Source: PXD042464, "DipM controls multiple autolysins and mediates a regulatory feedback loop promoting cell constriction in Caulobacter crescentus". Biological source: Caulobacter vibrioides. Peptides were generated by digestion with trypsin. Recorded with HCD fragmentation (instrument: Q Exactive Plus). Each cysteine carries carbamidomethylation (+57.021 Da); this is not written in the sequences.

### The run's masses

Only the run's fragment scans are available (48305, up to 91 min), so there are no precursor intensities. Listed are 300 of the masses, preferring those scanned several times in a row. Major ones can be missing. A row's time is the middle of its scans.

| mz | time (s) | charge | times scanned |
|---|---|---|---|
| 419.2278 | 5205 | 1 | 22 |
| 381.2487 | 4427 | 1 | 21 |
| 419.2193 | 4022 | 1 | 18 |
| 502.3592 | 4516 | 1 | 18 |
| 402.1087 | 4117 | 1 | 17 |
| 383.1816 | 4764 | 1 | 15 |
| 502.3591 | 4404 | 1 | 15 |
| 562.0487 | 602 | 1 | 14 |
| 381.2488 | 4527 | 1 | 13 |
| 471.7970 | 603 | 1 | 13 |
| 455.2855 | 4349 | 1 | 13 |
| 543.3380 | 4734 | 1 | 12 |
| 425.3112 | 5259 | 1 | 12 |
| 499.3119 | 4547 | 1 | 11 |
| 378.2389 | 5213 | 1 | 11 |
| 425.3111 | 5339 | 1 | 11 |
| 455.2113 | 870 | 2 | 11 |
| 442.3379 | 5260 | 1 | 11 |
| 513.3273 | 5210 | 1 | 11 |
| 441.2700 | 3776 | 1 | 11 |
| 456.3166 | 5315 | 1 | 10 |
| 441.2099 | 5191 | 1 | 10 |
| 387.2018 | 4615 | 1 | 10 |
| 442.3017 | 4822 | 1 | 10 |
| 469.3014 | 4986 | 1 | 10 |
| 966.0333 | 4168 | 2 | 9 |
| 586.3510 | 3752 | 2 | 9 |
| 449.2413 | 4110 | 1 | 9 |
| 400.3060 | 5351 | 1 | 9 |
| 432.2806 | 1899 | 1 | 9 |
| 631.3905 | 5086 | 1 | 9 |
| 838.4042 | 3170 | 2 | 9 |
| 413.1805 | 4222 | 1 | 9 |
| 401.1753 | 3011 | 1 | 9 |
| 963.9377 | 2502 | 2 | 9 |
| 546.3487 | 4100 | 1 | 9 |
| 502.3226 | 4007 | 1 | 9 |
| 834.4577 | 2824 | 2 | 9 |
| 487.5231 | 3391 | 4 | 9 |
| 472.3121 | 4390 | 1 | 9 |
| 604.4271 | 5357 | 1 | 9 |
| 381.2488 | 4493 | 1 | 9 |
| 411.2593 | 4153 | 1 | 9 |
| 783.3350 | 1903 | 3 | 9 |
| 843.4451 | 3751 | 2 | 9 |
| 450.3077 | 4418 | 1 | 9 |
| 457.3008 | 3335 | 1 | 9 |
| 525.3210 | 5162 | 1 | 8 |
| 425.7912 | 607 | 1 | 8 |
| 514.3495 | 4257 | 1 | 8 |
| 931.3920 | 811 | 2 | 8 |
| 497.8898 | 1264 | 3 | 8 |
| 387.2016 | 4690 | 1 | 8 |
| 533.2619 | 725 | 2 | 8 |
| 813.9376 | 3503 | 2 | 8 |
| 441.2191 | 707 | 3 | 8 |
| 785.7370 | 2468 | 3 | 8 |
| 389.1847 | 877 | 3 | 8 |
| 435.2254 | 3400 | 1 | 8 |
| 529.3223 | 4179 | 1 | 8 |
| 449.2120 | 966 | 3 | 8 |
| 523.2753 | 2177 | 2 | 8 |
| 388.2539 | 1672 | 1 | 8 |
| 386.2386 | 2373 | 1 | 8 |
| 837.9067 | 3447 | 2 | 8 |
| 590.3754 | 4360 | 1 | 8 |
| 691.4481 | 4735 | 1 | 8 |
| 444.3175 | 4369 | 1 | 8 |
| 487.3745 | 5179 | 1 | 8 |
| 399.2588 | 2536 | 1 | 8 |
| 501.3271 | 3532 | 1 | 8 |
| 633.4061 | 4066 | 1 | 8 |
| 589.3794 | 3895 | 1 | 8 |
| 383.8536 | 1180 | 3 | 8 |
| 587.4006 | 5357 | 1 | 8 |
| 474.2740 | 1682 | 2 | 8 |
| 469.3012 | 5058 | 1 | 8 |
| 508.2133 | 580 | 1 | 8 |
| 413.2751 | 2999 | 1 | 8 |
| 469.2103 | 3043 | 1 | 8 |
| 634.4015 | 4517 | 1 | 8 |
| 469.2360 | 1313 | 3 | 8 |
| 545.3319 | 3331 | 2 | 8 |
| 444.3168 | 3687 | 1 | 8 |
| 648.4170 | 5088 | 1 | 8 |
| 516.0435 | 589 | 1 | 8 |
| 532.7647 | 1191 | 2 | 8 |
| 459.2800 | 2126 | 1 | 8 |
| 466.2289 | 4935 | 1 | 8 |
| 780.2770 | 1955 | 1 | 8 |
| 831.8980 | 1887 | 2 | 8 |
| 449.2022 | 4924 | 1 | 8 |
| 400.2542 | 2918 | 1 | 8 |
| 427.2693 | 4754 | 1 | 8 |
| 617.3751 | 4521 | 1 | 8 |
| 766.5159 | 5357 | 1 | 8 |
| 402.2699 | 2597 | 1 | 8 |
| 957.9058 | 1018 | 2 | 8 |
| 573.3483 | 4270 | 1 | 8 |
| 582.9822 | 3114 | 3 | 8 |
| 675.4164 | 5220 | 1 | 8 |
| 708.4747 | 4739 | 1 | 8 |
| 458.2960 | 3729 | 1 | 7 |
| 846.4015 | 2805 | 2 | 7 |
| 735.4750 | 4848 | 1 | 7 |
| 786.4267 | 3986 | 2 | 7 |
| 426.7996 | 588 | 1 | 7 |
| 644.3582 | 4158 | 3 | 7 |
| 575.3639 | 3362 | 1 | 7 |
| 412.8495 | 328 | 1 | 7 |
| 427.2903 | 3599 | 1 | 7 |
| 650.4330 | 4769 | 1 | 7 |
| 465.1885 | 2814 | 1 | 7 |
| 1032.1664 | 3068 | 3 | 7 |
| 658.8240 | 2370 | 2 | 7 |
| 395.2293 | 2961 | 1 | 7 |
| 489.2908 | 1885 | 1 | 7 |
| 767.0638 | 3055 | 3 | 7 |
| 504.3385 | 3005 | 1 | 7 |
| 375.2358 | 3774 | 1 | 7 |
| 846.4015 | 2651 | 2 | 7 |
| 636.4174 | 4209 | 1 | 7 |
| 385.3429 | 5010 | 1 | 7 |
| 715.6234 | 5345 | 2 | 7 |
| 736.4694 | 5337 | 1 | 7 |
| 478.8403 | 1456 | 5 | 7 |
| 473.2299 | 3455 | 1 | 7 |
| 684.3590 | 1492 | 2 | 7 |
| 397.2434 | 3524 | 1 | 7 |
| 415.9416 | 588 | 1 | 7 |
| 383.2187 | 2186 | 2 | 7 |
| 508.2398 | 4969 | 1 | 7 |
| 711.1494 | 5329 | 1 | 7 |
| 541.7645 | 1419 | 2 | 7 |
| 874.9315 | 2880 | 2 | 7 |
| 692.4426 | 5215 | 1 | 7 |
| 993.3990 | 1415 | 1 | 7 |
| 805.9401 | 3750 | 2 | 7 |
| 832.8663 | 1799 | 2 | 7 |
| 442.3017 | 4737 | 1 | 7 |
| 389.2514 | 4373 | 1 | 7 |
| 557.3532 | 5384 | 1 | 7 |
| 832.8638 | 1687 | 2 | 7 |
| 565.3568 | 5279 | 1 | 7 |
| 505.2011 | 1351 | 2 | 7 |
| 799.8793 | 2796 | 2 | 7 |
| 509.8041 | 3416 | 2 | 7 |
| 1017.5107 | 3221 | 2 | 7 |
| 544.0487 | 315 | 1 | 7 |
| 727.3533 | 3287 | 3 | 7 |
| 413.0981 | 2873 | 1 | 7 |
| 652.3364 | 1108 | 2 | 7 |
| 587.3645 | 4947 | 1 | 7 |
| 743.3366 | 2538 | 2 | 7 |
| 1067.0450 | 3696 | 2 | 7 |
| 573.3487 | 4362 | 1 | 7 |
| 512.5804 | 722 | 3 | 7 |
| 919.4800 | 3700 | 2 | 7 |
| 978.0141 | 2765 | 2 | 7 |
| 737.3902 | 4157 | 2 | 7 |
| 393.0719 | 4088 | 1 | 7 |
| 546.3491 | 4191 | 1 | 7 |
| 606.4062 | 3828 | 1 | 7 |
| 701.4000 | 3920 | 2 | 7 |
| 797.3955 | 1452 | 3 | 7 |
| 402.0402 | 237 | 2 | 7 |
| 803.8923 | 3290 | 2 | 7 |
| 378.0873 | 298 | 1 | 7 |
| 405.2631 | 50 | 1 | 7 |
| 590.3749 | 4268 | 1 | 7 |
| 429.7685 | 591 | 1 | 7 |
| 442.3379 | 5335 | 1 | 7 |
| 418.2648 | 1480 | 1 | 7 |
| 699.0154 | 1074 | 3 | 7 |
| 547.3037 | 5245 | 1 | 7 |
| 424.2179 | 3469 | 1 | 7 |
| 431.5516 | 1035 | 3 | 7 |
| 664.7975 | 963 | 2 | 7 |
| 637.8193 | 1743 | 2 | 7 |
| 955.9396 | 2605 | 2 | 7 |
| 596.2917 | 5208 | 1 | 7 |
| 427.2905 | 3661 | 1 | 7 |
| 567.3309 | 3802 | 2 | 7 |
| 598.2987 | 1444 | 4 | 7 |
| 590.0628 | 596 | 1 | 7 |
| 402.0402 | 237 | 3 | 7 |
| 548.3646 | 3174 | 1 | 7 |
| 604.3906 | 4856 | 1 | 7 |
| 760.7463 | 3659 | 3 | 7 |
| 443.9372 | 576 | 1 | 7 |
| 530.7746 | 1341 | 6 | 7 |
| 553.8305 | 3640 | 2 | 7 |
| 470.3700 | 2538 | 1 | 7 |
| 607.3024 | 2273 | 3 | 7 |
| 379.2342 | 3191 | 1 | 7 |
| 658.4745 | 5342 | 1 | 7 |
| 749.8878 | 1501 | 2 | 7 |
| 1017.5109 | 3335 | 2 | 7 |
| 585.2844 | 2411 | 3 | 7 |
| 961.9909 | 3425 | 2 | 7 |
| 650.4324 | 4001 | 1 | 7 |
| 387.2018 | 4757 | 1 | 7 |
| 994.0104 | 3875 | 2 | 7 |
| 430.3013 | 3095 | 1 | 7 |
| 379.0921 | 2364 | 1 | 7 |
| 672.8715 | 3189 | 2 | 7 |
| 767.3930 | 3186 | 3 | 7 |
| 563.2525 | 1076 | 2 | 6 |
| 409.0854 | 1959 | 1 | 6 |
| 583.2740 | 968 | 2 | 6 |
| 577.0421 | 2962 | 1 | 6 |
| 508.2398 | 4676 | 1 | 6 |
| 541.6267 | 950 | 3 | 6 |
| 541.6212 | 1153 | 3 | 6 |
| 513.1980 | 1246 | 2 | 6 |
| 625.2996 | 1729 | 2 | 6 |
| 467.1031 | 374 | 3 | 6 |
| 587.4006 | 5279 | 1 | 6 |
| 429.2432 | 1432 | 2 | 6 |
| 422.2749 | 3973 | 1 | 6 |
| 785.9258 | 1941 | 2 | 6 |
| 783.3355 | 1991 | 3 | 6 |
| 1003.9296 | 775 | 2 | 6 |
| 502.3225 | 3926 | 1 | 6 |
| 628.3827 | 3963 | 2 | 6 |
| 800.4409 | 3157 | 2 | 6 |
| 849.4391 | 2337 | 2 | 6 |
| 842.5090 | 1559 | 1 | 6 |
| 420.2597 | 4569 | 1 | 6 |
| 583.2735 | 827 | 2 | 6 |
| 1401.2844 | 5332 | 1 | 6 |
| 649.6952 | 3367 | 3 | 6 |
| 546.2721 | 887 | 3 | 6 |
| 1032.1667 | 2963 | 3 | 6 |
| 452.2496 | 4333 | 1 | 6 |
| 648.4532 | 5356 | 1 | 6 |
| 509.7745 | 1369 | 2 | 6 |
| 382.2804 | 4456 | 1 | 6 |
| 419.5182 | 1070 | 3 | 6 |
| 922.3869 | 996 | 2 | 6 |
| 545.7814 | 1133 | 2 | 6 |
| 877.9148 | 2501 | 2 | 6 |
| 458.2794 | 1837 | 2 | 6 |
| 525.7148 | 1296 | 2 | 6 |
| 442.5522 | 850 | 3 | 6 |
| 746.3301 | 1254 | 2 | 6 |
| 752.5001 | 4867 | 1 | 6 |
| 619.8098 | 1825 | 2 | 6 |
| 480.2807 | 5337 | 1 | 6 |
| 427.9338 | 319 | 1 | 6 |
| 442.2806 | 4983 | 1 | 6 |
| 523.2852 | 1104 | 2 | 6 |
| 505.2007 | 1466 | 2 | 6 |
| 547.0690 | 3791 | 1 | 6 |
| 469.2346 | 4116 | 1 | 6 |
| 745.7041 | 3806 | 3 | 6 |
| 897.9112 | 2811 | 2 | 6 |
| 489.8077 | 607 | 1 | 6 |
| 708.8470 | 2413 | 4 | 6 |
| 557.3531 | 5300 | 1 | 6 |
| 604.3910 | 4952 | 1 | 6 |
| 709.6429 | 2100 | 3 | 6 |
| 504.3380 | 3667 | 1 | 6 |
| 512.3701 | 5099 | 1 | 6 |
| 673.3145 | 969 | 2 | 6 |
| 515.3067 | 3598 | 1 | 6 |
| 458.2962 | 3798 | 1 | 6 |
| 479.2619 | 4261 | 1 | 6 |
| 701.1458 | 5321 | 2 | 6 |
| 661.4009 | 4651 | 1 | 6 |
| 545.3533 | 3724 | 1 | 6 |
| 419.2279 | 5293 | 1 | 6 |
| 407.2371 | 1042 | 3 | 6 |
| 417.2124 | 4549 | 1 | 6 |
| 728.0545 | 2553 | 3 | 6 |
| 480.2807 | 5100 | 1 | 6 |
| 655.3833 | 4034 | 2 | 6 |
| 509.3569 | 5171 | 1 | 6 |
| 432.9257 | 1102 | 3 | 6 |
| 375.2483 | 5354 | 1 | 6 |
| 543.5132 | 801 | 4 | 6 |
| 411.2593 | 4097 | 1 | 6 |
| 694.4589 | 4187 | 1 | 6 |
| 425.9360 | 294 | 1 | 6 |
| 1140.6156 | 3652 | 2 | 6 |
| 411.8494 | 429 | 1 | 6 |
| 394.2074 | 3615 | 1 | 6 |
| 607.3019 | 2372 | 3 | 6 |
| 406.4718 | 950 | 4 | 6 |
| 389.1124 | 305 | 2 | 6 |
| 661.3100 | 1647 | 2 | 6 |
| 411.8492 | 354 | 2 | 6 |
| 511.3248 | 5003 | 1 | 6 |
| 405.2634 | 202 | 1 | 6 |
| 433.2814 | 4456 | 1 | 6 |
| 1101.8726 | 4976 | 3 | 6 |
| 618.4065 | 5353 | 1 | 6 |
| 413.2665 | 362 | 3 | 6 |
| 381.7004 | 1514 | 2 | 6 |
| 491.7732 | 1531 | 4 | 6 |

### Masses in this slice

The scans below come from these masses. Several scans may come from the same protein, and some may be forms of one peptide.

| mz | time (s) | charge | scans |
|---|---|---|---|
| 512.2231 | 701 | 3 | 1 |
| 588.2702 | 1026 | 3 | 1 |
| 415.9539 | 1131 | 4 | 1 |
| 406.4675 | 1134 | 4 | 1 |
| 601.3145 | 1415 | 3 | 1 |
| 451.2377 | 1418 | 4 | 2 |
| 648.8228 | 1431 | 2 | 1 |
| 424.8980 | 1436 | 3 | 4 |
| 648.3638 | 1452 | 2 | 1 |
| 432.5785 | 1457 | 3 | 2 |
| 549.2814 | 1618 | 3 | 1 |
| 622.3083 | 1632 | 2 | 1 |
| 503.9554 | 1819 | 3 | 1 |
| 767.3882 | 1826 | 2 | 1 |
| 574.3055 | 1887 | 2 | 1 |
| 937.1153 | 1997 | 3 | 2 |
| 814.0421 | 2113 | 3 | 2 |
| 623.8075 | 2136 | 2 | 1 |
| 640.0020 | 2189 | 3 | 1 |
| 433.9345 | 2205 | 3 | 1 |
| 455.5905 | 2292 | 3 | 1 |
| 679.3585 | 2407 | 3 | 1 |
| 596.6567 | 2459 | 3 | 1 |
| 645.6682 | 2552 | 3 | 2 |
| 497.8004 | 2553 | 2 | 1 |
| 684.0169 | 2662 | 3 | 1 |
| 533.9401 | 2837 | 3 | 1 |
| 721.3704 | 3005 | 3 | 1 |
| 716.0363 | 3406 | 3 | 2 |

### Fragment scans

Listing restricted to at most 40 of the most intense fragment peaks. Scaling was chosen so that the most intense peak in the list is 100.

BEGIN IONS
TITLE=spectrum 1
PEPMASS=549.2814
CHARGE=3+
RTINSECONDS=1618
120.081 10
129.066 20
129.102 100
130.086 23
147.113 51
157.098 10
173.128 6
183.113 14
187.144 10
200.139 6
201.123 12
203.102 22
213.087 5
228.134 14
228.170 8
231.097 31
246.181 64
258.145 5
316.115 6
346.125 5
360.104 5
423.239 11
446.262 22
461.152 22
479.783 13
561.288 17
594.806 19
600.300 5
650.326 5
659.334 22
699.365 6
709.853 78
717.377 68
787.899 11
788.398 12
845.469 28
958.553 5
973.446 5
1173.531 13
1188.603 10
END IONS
Assignments: 147.113: y1 +K | 246.181: y2 +V | 446.262: y4 +AE | 561.288: y5 +D | 717.377: y7 +GV | 845.469: y8 +K | 423.239: y8 2+ | 958.553: y9 +L | 479.783: y9 2+ | 1188.603: y11 +DD | 594.806: y11 2+ | 659.334: y12 2+ +E | 709.853: y13 2+ +T | 787.899: y15 2+ +GV | 129.066: b2 +AG | 228.134: b3 +V | 129.102: y1-H2O | 130.086: y1-NH3 | 228.170: y2-H2O | 699.365: y7-H2O | 650.326: y12-H2O 2+ | 200.139: a3 | 157.098: GV internal | 173.128: VT-CO internal | 183.113: VT-H2O internal | 201.123: VT internal | 203.102: TE-CO internal | 213.087: TE-H2O internal | 231.097: TE internal | 258.145: GVT internal | 316.115: DAE internal | 346.125: TED internal | 360.104: EDD internal | 461.152: TEDD internal | 788.398: y15 2+ isotope
Interpretation: AGVTEDDLKGVDAEVK (confidence 0.99)
Source protein: Pyruvate dehydrogenase E1 component subunit alpha (pdhA, A0A0H3C8U6)

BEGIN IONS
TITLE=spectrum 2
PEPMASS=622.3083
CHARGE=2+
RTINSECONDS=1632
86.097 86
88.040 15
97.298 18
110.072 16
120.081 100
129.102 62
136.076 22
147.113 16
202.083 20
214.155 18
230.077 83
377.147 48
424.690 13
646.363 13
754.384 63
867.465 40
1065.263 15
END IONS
Assignments: 147.113: y1 +K | 754.384: y7 | 867.465: y8 +L | 230.077: b2 +ND | 377.147: b3 +F | 129.102: y1-H2O | 202.083: a2 | 86.097: L/I immonium | 88.040: D immonium | 110.072: H immonium | 120.081: F immonium
Interpretation: NDFLDNAHGLK (confidence 0.90)
Source protein: Metallophosphatase family protein (CCNA_00167, A0A0H3C3X6)

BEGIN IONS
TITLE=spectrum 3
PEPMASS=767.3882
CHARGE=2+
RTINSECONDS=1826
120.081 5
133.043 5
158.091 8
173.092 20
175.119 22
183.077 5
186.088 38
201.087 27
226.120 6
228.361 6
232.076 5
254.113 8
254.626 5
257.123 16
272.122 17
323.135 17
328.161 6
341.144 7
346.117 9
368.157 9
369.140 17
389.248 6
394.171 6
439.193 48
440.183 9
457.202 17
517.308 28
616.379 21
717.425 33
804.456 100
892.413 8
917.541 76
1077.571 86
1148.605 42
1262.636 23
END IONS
Assignments: 175.119: y1 +R | 389.248: y3 +TL | 517.308: y4 +Q | 616.379: y5 +V | 717.425: y6 +T | 804.456: y7 +S | 917.541: y8 +L | 1077.571: y9 +C | 1148.605: y10 +A | 1262.636: y11 +N | 201.087: b2 +EA | 272.122: b3 +A | 457.202: b5 +NA | 158.091: y1-NH3 | 183.077: b2-H2O | 254.113: b3-H2O | 368.157: b4-H2O | 369.140: b4-NH3 | 439.193: b5-H2O | 440.183: b5-NH3 | 173.092: a2 | 186.088: AN internal | 232.076: AC internal | 257.123: AAN internal | 328.161: AANA internal | 346.117: NAC internal | 133.043: C(cam) immonium
Interpretation: EAANACLSTVQTLR (confidence 0.99)
Source protein: 6,7-dimethyl-8-ribityllumazine synthase 1 (ribH1, Q9A9S4)

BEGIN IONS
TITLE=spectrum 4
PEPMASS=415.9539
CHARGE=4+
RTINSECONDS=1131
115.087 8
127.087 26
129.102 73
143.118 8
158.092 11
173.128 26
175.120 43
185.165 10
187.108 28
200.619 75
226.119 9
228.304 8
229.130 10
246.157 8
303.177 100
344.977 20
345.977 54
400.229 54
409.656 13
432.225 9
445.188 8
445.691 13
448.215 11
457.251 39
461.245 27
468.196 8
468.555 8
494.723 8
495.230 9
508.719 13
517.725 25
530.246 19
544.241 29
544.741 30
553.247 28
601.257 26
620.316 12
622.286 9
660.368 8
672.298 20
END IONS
Assignments: 175.120: y1 +R | 246.157: y2 +A | 303.177: y3 +G | 400.229: y4 +P | 200.619: y4 2+ | 457.251: y5 +G | 229.130: y5 2+ | 468.196: b8 2+ | 517.725: b9 2+ +V | 553.247: b10 2+ +A | 158.092: y1-NH3 | 409.656: b7-H2O 2+ | 508.719: b9-H2O 2+ | 544.241: b10-H2O 2+ | 544.741: b10-NH3 2+ | 622.286: b12-H2O 2+ | 226.119: PQ internal
Interpretation: EKPQEGEVVAVGPGAR plus a calcium ion in place of two protons (+37.947 Da), site not determined (confidence 0.90)
Source protein: Co-chaperonin GroES (groES, B8H164)

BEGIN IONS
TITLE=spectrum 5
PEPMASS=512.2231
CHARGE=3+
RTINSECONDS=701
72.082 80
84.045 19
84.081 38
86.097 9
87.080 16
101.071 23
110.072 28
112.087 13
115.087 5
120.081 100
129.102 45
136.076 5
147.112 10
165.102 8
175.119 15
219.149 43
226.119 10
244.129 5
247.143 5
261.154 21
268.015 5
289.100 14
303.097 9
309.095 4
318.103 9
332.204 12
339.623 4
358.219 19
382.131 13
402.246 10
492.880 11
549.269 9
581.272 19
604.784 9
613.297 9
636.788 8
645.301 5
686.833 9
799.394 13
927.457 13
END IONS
Assignments: none
Interpretation: none found

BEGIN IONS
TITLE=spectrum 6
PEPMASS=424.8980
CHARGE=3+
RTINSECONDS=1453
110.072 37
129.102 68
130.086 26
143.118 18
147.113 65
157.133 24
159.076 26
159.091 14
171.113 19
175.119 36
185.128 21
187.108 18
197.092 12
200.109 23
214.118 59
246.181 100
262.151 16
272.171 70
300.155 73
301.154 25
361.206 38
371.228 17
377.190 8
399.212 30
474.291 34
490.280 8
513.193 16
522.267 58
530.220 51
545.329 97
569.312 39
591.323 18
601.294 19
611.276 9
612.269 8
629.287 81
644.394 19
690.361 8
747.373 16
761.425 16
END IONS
Assignments: 147.113: y1 +K | 246.181: y2 +V | 361.206: y3 +D | 474.291: y4 +L | 545.329: y5 +A | 644.394: y6 +V | 530.220: b5 | 629.287: b6 +V | 129.102: y1-H2O | 130.086: y1-NH3 | 513.193: b5-NH3 | 611.276: b6-H2O | 612.269: b6-NH3 | 601.294: a6 | 143.118: VA-CO internal | 157.133: AL-CO internal | 171.113: VA internal | 185.128: AL internal | 300.155: ALD internal
Interpretation: NDKGDVVALDVK (confidence 0.99)
Source protein: Co-chaperonin GroES (groES, B8H164)

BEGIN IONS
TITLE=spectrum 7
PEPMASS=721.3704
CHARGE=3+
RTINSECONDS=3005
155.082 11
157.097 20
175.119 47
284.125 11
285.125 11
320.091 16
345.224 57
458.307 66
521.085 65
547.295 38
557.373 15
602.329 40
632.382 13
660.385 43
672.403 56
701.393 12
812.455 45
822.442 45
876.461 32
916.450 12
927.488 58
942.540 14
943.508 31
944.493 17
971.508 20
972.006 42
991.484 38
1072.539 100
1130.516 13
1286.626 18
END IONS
Assignments: 175.119: y1 +R | 345.224: y3 +AV | 458.307: y4 +I | 557.373: y5 +V | 672.403: y6 +D | 876.461: y8 +GM[Oxidation] | 991.484: y9 +D | 157.097: b2 +GV | 547.295: b5 +SFR | 660.385: b6 +I | 943.508: b9 +PGE | 1072.539: b10 +E | 1286.626: b12 +VD | 927.488: y9-CH4SO | 155.082: PG internal | 284.125: PGE internal | 320.091: DGM[Oxidation] internal
Interpretation: GVSFRIPGEEVDGM[Oxidation]DVIAVR (confidence 0.99)
Source protein: Pyruvate dehydrogenase E1 component subunit alpha (pdhA, A0A0H3C8U6)

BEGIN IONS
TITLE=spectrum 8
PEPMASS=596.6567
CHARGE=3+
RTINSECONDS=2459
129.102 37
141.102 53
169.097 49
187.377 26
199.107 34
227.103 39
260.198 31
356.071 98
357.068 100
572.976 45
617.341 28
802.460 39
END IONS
Assignments: 260.198: y2 +LK | 617.341: y5 +DEL | 802.460: y7 +GK | 572.976: y16 3+ | 169.097: b2 +AP | 129.102: y1-H2O | 141.102: a2
Interpretation: APETGVNAFVGKDELLK (confidence 0.90)
Source protein: Pyruvate dehydrogenase E1 component subunit alpha (pdhA, A0A0H3C8U6)

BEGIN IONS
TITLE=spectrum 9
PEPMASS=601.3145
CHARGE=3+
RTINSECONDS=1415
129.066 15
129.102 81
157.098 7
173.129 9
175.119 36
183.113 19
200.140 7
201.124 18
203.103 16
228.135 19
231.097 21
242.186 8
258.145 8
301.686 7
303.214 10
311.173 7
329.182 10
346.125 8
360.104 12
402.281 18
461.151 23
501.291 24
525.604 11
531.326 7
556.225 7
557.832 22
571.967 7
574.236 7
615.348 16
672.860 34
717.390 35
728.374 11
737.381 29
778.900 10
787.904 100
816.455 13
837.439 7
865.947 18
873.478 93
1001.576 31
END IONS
Relative to scan 1, this peptide measures about 156.10 Da heavier. Shared peaks include scan 1's b2 and b3. Moved by the same mass: scan 1's y1 to 303.214 (y2 here), y2 to 402.281 (y3 here), y5 to 717.390 (y6 here), y7 to 873.478 (y8 here), y8 to 1001.576 (y9 here).
Assignments: 175.119: y1 +R | 303.214: y2 +K | 402.281: y3 +V | 531.326: y4 +E | 301.686: y5 2+ +A | 717.390: y6 +D | 816.455: y7 +V | 873.478: y8 +G | 1001.576: y9 +K | 501.291: y9 2+ | 557.832: y10 2+ +L | 615.348: y11 2+ +D | 672.860: y12 2+ +D | 737.381: y13 2+ +E | 787.904: y14 2+ +T | 525.604: y14 3+ | 837.439: y15 2+ +V | 865.947: y16 2+ +G | 129.066: b2 +AG | 228.135: b3 +V | 329.182: b4 +T | 728.374: y13-H2O 2+ | 778.900: y14-H2O 2+ | 311.173: b4-H2O | 200.140: a3 | 129.102: GV-CO internal | 157.098: GV internal | 173.129: VT-CO internal | 183.113: VT-H2O internal | 201.124: VT internal | 203.103: TE-CO internal | 231.097: TE internal | 242.186: LK internal | 258.145: GVT internal | 346.125: TED internal | 360.104: EDD internal | 461.151: TEDD internal
Interpretation: AGVTEDDLKGVDAEVKR (confidence 0.99)
Source protein: Pyruvate dehydrogenase E1 component subunit alpha (pdhA, A0A0H3C8U6)

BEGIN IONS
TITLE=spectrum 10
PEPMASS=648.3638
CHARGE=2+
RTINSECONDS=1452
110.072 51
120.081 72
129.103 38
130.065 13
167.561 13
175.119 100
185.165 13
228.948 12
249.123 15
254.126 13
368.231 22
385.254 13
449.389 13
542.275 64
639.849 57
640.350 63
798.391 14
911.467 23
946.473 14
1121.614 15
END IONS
Assignments: 175.119: y1 +R | 385.254: y3 +PL | 798.391: b7 | 911.467: b8 +L | 1121.614: b10 +PL | 368.231: y3-NH3 | 254.126: b2-NH3 | 639.849: p-NH3 2+ | 640.350: p-NH3 2+ isotope
Interpretation: NRDNQAVLPLR (confidence 0.90)
Source protein: DNA gyrase subunit B (gyrB, B8GXQ0)

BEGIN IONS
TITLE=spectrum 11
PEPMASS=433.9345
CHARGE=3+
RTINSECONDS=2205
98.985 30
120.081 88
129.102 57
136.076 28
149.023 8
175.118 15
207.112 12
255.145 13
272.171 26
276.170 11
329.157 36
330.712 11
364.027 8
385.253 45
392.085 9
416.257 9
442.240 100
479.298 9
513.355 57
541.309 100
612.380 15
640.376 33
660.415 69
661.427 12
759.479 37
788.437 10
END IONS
Assignments: 175.118: y1 +R | 272.171: y2 +P | 385.253: y3 +L | 513.355: y4 +K | 660.415: y5 +F | 330.712: y5 2+ | 759.479: y6 +V | 329.157: b3 +RGD | 442.240: b4 +I | 541.309: b5 +V | 640.376: b6 +V | 255.145: y2-NH3 | 612.380: a6 | 276.170: FK internal | 120.081: F immonium
Interpretation: RGDIVVFKLPR (confidence 0.99)
Source protein: Signal peptidase I (CCNA_01629, A0A0H3C8K1)

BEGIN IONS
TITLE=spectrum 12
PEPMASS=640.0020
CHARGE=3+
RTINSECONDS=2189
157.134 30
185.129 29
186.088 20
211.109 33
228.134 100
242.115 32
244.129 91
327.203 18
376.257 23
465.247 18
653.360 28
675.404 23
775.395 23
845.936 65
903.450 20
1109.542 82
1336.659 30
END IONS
Assignments: 376.257: y3 +KTK | 675.404: y6 +EGI | 1109.542: y10 | 1336.659: y13 +GAV | 845.936: y17 2+ | 228.134: b2 +VQ | 211.109: b2-NH3 | 242.115: PGS internal
Interpretation: VQPGSLGAVGFDDEGIKTK (confidence 0.90)
Source protein: Zinc metalloprotease (CCNA_02914, A0A0H3CAA6)

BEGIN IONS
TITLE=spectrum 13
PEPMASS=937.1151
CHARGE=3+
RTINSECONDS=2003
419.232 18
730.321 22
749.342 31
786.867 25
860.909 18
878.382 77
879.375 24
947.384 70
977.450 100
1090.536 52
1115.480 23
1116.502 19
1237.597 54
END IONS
Assignments: 749.342: y9 | 878.382: y10 +E | 977.450: y11 +V | 1090.536: y12 +I | 1237.597: y13 +F | 947.384: b8 | 1115.480: b10 +PA | 730.321: b13 2+ +KSE | 786.867: b14 2+ +I
Interpretation: LADCSERDPAKSEIFIVEGDSAGGSAK (confidence 0.90)
Source protein: DNA gyrase subunit B (gyrB, B8GXQ0)

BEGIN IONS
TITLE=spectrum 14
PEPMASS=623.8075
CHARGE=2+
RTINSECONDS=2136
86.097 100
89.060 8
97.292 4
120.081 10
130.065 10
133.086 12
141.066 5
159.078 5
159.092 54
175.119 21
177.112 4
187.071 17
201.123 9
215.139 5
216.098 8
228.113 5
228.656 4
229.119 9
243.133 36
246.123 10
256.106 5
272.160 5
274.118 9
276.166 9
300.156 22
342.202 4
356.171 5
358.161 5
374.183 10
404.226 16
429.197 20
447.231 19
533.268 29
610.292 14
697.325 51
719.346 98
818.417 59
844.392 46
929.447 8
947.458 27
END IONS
Assignments: 175.119: y1 +R | 276.166: y2 +T | 404.226: y3 +Q | 533.268: y4 +E | 719.346: y5 +W | 818.417: y6 +V | 947.458: y7 +E | 187.071: b2 +AD | 300.156: b3 +L | 429.197: b4 +E | 929.447: y7-H2O | 159.078: a2 | 272.160: a3 | 201.123: DL-CO internal | 215.139: LE-CO internal | 229.119: DL internal | 243.133: LE internal | 342.202: LEV internal | 358.161: DLE internal | 86.097: L/I immonium | 159.092: W immonium
Interpretation: ADLEVWEQTR (confidence 0.99)
Source protein: Metallophosphatase family protein (CCNA_00167, A0A0H3C3X6)

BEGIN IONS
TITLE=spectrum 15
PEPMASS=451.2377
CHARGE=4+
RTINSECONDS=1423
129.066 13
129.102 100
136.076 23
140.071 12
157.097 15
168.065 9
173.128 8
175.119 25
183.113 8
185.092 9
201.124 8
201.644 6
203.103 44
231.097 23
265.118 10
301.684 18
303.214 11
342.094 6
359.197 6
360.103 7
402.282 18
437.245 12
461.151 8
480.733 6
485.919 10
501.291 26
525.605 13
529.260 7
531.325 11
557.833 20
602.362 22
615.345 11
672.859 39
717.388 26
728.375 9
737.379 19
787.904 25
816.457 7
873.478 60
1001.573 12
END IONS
Same neutral mass as scan 9, in a different charge state and at about the same time. The peaks in common include scan 9's y9, y9 2+, y10 2+, y11 2+, y12 2+, y13 2+, y14 2+ and y14 3+.
Assignments: 175.119: y1 +R | 303.214: y2 +K | 402.282: y3 +V | 201.644: y3 2+ | 531.325: y4 +E | 602.362: y5 +A | 301.684: y5 2+ | 717.388: y6 +D | 359.197: y6 2+ | 816.457: y7 +V | 873.478: y8 +G | 437.245: y8 2+ | 1001.573: y9 +K | 501.291: y9 2+ | 557.833: y10 2+ +L | 615.345: y11 2+ +D | 672.859: y12 2+ +D | 737.379: y13 2+ +E | 787.904: y14 2+ +T | 525.605: y14 3+ | 129.066: b2 +AG | 728.375: y13-H2O 2+ | 129.102: GV-CO internal | 157.097: GV internal | 173.128: VT-CO internal | 183.113: VT-H2O internal | 201.124: VT internal | 203.103: TE-CO internal | 231.097: TE internal | 342.094: EDD-H2O internal | 360.103: EDD internal | 461.151: TEDD internal
Interpretation: AGVTEDDLKGVDAEVKR (confidence 0.99)
Source protein: Pyruvate dehydrogenase E1 component subunit alpha (pdhA, A0A0H3C8U6)

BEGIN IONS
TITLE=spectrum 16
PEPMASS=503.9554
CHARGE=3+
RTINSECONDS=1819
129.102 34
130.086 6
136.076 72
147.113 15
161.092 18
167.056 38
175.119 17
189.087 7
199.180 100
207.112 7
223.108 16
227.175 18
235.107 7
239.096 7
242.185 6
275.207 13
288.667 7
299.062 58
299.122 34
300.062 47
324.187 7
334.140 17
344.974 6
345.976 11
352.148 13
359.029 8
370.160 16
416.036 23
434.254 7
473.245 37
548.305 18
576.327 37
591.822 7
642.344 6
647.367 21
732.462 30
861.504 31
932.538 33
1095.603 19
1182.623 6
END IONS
Assignments: 147.113: y1 +K | 275.207: y2 +K | 732.462: y7 | 861.504: y8 +E | 932.538: y9 +A | 1095.603: y10 +Y | 548.305: y10 2+ | 1182.623: y11 +S | 591.822: y11 2+ | 642.344: y12 2+ +T | 227.175: b2 +II | 129.102: y1-H2O | 130.086: y1-NH3 | 199.180: a2 | 161.092: TS-CO internal | 189.087: TS internal | 207.112: YA-CO internal | 235.107: YA internal | 242.185: LK internal | 334.140: TSY-H2O internal | 352.148: TSY internal | 136.076: Y immonium
Interpretation: IITSYAESSGILKK (confidence 0.99)
Source protein: DNA gyrase subunit B (gyrB, B8GXQ0)

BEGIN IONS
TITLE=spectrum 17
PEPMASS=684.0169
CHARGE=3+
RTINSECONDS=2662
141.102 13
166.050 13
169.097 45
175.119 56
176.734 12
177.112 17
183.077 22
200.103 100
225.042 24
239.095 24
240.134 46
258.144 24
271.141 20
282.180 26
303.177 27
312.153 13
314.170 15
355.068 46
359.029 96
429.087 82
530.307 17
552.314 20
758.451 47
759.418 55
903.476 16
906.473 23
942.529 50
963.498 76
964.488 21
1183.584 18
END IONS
Assignments: 175.119: y1 +R | 303.177: y2 +Q | 530.307: y4 +QV | 759.418: y6 +TQ | 906.473: y7 +F | 963.498: y8 +G | 1183.584: y10 +GY | 200.103: b2 +AQ | 271.141: b3 +A | 552.314: b6 +PAL | 183.077: b2-NH3 | 141.102: AP-CO internal | 169.097: AP internal | 240.134: APA internal | 282.180: PAL internal
Interpretation: AQAPALVDTGYGFTQQVQR (confidence 0.99)
Source protein: Signal peptidase I (CCNA_01629, A0A0H3C8K1)

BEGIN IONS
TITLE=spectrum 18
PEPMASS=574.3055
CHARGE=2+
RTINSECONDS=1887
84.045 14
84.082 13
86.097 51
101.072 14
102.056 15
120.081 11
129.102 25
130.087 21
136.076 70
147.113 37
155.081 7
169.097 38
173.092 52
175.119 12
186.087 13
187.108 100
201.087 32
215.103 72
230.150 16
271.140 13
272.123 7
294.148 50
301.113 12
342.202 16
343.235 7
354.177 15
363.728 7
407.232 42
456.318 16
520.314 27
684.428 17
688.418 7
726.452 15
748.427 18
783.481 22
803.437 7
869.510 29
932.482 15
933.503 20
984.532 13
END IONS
Assignments: 147.113: y1 +K | 294.148: y2 +M[Oxidation] | 407.232: y3 +I | 520.314: y4 +L | 748.427: y6 +DL | 933.503: y8 +GQ | 215.103: b2 +VD | 272.123: b3 +G | 129.102: y1-H2O | 130.087: y1-NH3 | 230.150: y2-CH4SO | 343.235: y3-CH4SO | 456.318: y4-CH4SO | 684.428: y6-CH4SO | 869.510: y8-CH4SO | 984.532: y9-CH4SO | 187.108: a2 | 186.087: GQ internal | 301.113: DGQ internal | 342.202: DLL internal | 84.045: Q-NH3 immonium | 84.082: K-NH3 immonium | 86.097: L/I immonium | 101.072: Q immonium
Interpretation: VDGQDLLIM[Oxidation]K (confidence 0.99)
Source protein: Co-chaperonin GroES (groES, B8H164)

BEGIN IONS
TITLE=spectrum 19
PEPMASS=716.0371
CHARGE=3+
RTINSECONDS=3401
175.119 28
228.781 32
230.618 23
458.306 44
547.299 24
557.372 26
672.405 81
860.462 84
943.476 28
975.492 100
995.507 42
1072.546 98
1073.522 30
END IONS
Relative to scan 7, this peptide measures about 16.00 Da lighter. The peaks in common include that scan's b5, b10, y1, y4, y5 and y6. Moved by the same mass: that scan's y8 to 860.462, y9 to 975.492.
Assignments: 175.119: y1 +R | 458.306: y4 +IAV | 557.372: y5 +V | 672.405: y6 +D | 860.462: y8 +GM | 975.492: y9 +D | 995.507: y18 2+ | 547.299: b5 | 1072.546: b10 | 943.476: y17-NH3 2+
Interpretation: GVSFRIPGEEVDGMDVIAVR (confidence 0.90)
Source protein: Pyruvate dehydrogenase E1 component subunit alpha (pdhA, A0A0H3C8U6)

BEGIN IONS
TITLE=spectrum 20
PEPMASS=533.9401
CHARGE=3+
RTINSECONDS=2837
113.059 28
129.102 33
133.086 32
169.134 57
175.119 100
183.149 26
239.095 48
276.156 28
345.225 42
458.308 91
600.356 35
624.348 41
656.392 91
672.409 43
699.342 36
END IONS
Against scan 19, the neutral mass is about 546.29 Da lighter. Shared peaks include scan 19's y1, y4 and y6.
Assignments: 175.119: y1 +R | 345.225: y3 +AV | 458.308: y4 +I | 672.409: y6 +DV | 183.149: a2
Interpretation: IPGEEVDGMDVIAVR (confidence 0.90)
Source protein: Pyruvate dehydrogenase E1 component subunit alpha (pdhA, A0A0H3C8U6)

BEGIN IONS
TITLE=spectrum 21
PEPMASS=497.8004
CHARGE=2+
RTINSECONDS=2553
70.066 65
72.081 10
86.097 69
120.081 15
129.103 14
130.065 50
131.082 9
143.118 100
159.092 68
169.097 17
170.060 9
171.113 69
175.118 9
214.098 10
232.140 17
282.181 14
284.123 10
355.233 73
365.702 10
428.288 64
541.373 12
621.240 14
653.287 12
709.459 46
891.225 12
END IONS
Assignments: 428.288: y4 | 541.373: y5 +L | 709.459: y7 +PA | 355.233: y7 2+ | 171.113: b2 +GL | 129.103: y1-H2O | 143.118: a2 | 169.097: PA internal | 282.181: PAL internal | 284.123: DPA internal | 70.066: P immonium | 86.097: L/I immonium
Interpretation: GLDPALPALK (confidence 0.90)
Source protein: tRNA dimethylallyltransferase (miaA, B8GXU1)

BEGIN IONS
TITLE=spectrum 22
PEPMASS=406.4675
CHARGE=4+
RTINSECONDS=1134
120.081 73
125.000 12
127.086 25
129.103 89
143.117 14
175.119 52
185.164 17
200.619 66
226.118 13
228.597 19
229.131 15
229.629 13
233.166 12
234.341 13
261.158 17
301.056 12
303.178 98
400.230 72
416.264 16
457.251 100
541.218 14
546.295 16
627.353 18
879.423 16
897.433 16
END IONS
Compared with scan 4, the neutral mass is about 37.95 Da lighter. Recurring here: scan 4's y1, y3, y4, y4 2+, y5 and y5 2+.
Assignments: 175.119: y1 +R | 303.178: y3 +GA | 400.230: y4 +P | 200.619: y4 2+ | 457.251: y5 +G | 229.131: y5 2+ | 627.353: y7 +AV | 897.433: b8 | 879.423: b8-H2O | 226.118: PQ internal
Interpretation: EKPQEGEVVAVGPGAR (confidence 0.90)
Source protein: Co-chaperonin GroES (groES, B8H164)

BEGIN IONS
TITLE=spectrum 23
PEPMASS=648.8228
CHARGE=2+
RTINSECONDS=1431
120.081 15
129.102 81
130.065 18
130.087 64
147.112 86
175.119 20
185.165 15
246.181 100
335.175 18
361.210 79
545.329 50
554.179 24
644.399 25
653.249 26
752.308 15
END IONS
Compared with scan 6, this peptide measures about 23.96 Da heavier. Shared peaks include scan 6's y1, y2, y3, y5 and y6. Moved by the same mass: scan 6's b5 to 554.179, b6 to 653.249.
Assignments: 147.112: y1 +K | 246.181: y2 +V | 361.210: y3 +D | 545.329: y5 +AL | 644.399: y6 +V | 554.179: b5 | 653.249: b6 +V | 752.308: b7 +V | 129.102: y1-H2O | 130.087: y1-NH3
Interpretation: NDKGDVVALDVK plus an aluminium ion in place of three protons (+23.958 Da), site not determined (confidence 0.90)
Source protein: Co-chaperonin GroES (groES, B8H164)

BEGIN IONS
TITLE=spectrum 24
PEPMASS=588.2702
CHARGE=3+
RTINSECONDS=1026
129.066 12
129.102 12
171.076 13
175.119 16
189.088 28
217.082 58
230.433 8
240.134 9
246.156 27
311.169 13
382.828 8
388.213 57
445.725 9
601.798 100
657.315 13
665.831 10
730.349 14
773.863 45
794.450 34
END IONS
Assignments: none
Interpretation: unknown

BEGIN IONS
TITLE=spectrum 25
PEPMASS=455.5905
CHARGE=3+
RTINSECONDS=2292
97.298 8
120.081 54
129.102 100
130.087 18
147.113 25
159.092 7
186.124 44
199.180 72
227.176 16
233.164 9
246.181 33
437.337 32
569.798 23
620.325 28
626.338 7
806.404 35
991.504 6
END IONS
Assignments: 147.113: y1 +K | 246.181: y2 +V | 620.325: y6 | 806.404: y7 +W | 569.798: y10 2+ +FGK | 626.338: y11 2+ +L | 227.176: b2 +IL | 129.102: y1-H2O | 130.087: y1-NH3 | 199.180: a2 | 186.124: GK internal | 120.081: F immonium | 159.092: W immonium
Interpretation: ILFGKWSGTEVK (confidence 0.99)
Source protein: Co-chaperonin GroES (groES, B8H164)

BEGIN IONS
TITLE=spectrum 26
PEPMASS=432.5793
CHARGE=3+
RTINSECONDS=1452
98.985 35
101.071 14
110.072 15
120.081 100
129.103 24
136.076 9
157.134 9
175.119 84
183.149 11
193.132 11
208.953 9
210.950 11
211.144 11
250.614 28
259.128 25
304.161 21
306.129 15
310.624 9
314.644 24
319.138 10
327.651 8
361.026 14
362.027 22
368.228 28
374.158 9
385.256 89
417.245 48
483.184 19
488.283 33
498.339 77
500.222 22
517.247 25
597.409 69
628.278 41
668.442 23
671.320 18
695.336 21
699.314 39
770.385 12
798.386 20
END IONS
Same neutral mass as scan 10, in a different charge state and at about the same time. Shared peaks include scan 10's b7, y1 and y3.
Assignments: 175.119: y1 +R | 385.256: y3 +PL | 193.132: y3 2+ | 498.339: y4 +L | 597.409: y5 +V | 668.442: y6 +A | 500.222: b4 | 250.614: b4 2+ | 628.278: b5 +Q | 314.644: b5 2+ | 699.314: b6 +A | 798.386: b7 +V | 368.228: y3-NH3 | 306.129: b5-NH3 2+ | 671.320: a6 | 770.385: a7 | 183.149: LP-CO internal | 211.144: LP internal | 101.071: Q immonium
Interpretation: NRDNQAVLPLR (confidence 0.99)
Source protein: DNA gyrase subunit B (gyrB, B8GXQ0)

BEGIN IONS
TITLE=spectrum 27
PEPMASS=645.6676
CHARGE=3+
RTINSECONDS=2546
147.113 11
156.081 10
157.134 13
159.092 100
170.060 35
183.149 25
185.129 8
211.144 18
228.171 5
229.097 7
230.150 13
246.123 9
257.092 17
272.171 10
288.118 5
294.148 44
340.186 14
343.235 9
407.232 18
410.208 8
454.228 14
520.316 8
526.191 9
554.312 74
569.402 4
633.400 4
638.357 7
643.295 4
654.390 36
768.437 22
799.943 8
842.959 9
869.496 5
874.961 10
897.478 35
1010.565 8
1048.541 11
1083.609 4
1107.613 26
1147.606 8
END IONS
Compared with scan 18, this peptide measures about 787.38 Da heavier. The peaks in common include scan 18's y1, y2, y3 and y4.
Assignments: 147.113: y1 +K | 294.148: y2 +M[Oxidation] | 407.232: y3 +I | 520.316: y4 +L | 633.400: y5 +L | 1048.541: y9 | 1147.606: y10 +V | 638.357: y11 2+ +K | 874.961: y16 2+ | 230.150: y2-CH4SO | 343.235: y3-CH4SO | 569.402: y5-CH4SO | 1083.609: y10-CH4SO | 842.959: y16-CH4SO 2+ | 643.295: b12-NH3 2+ | 246.123: a2 | 288.118: GTE internal | 159.092: W immonium
Interpretation: WSGTEVKVDGQDLLIM[Oxidation]K (confidence 0.99)
Source protein: Co-chaperonin GroES (groES, B8H164)
Another precursor seems to contribute: ALPLENPTALPR [z=2] - 185.129: b2 | 272.171: y2 | 654.390: y6 | 768.437: y7 | 897.478: y8 | 1010.565: y9 | 1107.613: y10

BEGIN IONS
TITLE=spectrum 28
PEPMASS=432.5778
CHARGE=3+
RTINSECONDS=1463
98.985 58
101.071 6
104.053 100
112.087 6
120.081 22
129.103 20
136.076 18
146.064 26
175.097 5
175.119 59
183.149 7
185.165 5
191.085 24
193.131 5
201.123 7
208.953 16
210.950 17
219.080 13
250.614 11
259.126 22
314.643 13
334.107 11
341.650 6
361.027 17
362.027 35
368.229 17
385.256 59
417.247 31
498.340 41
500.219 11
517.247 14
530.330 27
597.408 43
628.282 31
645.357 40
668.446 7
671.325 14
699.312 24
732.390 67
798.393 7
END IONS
The same neutral mass as scan 10, in a different charge state and at about the same time. Recurring here: that scan's b7, y1 and y3.
Assignments: 175.119: y1 +R | 385.256: y3 +PL | 193.131: y3 2+ | 498.340: y4 +L | 597.408: y5 +V | 668.446: y6 +A | 500.219: b4 | 250.614: b4 2+ | 628.282: b5 +Q | 314.643: b5 2+ | 699.312: b6 +A | 798.393: b7 +V | 368.229: y3-NH3 | 341.650: b6-NH3 2+ | 671.325: a6 | 101.071: Q immonium | 112.087: R-NH3 immonium
Interpretation: NRDNQAVLPLR (confidence 0.99)
Source protein: DNA gyrase subunit B (gyrB, B8GXQ0)
Another precursor seems to contribute: MSDILER [z=2] - 219.080: b2 | 334.107: b3 | 417.247: y3 | 530.330: y4 | 645.357: y5 | 732.390: y6

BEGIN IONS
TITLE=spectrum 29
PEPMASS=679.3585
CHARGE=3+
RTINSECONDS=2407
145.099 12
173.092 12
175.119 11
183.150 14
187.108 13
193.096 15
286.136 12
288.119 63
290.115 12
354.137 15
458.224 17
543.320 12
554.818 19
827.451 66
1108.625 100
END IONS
Assignments: 175.119: y1 +R | 827.451: y7 | 1108.625: y10 +PLA | 554.818: y10 2+ | 173.092: b2 +TA | 288.119: b3 +D | 458.224: b5 +VA | 145.099: a2
Interpretation: TADVAVGGEGAPLAPIYHAAR (confidence 0.90)
Source protein: Anhydro-N-acetylmuramic acid kinase (anmK, Q9A757)

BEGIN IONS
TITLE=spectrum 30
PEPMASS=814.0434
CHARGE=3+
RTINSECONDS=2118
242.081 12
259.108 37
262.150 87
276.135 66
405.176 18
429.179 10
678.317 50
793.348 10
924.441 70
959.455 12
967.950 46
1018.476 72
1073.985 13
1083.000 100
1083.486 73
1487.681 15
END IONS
Assignments: 262.150: y2 +SR | 678.317: y6 | 793.348: y7 +D | 924.441: y16 2+ | 967.950: y17 2+ +S | 1018.476: y18 2+ +T | 1083.000: y19 2+ +E | 276.135: b2 +FQ | 405.176: b3 +E | 1073.985: y19-H2O 2+ | 259.108: b2-NH3
Interpretation: FQETSPEGRPYNIQDFGPDSR (confidence 0.90)
Source protein: Signal peptidase I (CCNA_01629, A0A0H3C8K1)

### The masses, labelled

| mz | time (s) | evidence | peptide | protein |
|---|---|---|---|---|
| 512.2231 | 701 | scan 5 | no label | - |
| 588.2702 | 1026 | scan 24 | no label | - |
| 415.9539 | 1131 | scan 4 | EKPQEGEVVAVGPGAR with a calcium ion in place of two protons (+37.947 Da); the site is not settled | groES |
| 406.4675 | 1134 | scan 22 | EKPQEGEVVAVGPGAR | groES |
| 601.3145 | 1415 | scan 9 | AGVTEDDLKGVDAEVKR | pdhA |
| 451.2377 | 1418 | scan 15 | AGVTEDDLKGVDAEVKR | pdhA |
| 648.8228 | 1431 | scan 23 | NDKGDVVALDVK, carrying an aluminium ion in place of three protons (+23.958 Da) at an undetermined site | groES |
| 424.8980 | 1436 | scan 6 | NDKGDVVALDVK | groES |
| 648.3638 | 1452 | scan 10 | NRDNQAVLPLR | gyrB |
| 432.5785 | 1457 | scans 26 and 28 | NRDNQAVLPLR | gyrB |
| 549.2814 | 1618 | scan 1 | AGVTEDDLKGVDAEVK | pdhA |
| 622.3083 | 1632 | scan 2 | NDFLDNAHGLK | Metallophosphatase family protein (A0A0H3C3X6) |
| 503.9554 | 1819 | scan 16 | IITSYAESSGILKK | gyrB |
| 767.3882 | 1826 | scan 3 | EAANACLSTVQTLR | ribH1 |
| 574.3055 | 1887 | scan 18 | VDGQDLLIM[Oxidation]K | groES |
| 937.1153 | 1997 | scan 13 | LADCSERDPAKSEIFIVEGDSAGGSAK | gyrB |
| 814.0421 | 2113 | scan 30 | FQETSPEGRPYNIQDFGPDSR | Signal peptidase I (A0A0H3C8K1) |
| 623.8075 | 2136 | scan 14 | ADLEVWEQTR | Metallophosphatase family protein (A0A0H3C3X6) |
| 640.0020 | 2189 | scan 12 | VQPGSLGAVGFDDEGIKTK | Zinc metalloprotease (A0A0H3CAA6) |
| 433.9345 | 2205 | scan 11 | RGDIVVFKLPR | Signal peptidase I (A0A0H3C8K1) |
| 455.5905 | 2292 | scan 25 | ILFGKWSGTEVK | groES |
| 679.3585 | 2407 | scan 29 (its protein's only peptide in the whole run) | TADVAVGGEGAPLAPIYHAAR | anmK (rests on one peptide) |
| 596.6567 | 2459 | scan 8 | APETGVNAFVGKDELLK | pdhA |
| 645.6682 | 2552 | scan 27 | WSGTEVKVDGQDLLIM[Oxidation]K | groES |
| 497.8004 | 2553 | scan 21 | GLDPALPALK | miaA |
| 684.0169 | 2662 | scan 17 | AQAPALVDTGYGFTQQVQR | Signal peptidase I (A0A0H3C8K1) |
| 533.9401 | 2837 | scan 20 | IPGEEVDGMDVIAVR | pdhA |
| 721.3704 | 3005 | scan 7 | GVSFRIPGEEVDGM[Oxidation]DVIAVR | pdhA |
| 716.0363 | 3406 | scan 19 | GVSFRIPGEEVDGMDVIAVR | pdhA |

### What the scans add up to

- Scans 1, 7, 8, 9, 15, 19 and 20: 5 peptides of Pyruvate dehydrogenase E1 component subunit alpha (pdhA, A0A0H3C8U6). These scans cover residues 14-30, 215-234 and 297-313 of its 343 residues.
- Scans 2 and 14: 2 peptides of Metallophosphatase family protein (CCNA_00167, A0A0H3C3X6). These scans cover residues 144-153 and 206-216 of its 269 residues.
- Scans 4, 6, 18, 22, 23, 25 and 27: 5 peptides of Co-chaperonin GroES (groES, B8H164). These scans cover residues 33-60 and 65-86 of its 96 residues.
- Scans 10, 13, 16, 26 and 28: 3 peptides of DNA gyrase subunit B (gyrB, B8GXQ0). These scans cover residues 309-322, 424-450 and 454-464 of its 805 residues.
- Scans 11, 17 and 30: 3 peptides of Signal peptidase I (CCNA_01629, A0A0H3C8K1). These scans cover residues 94-104 and 140-179 of its 281 residues.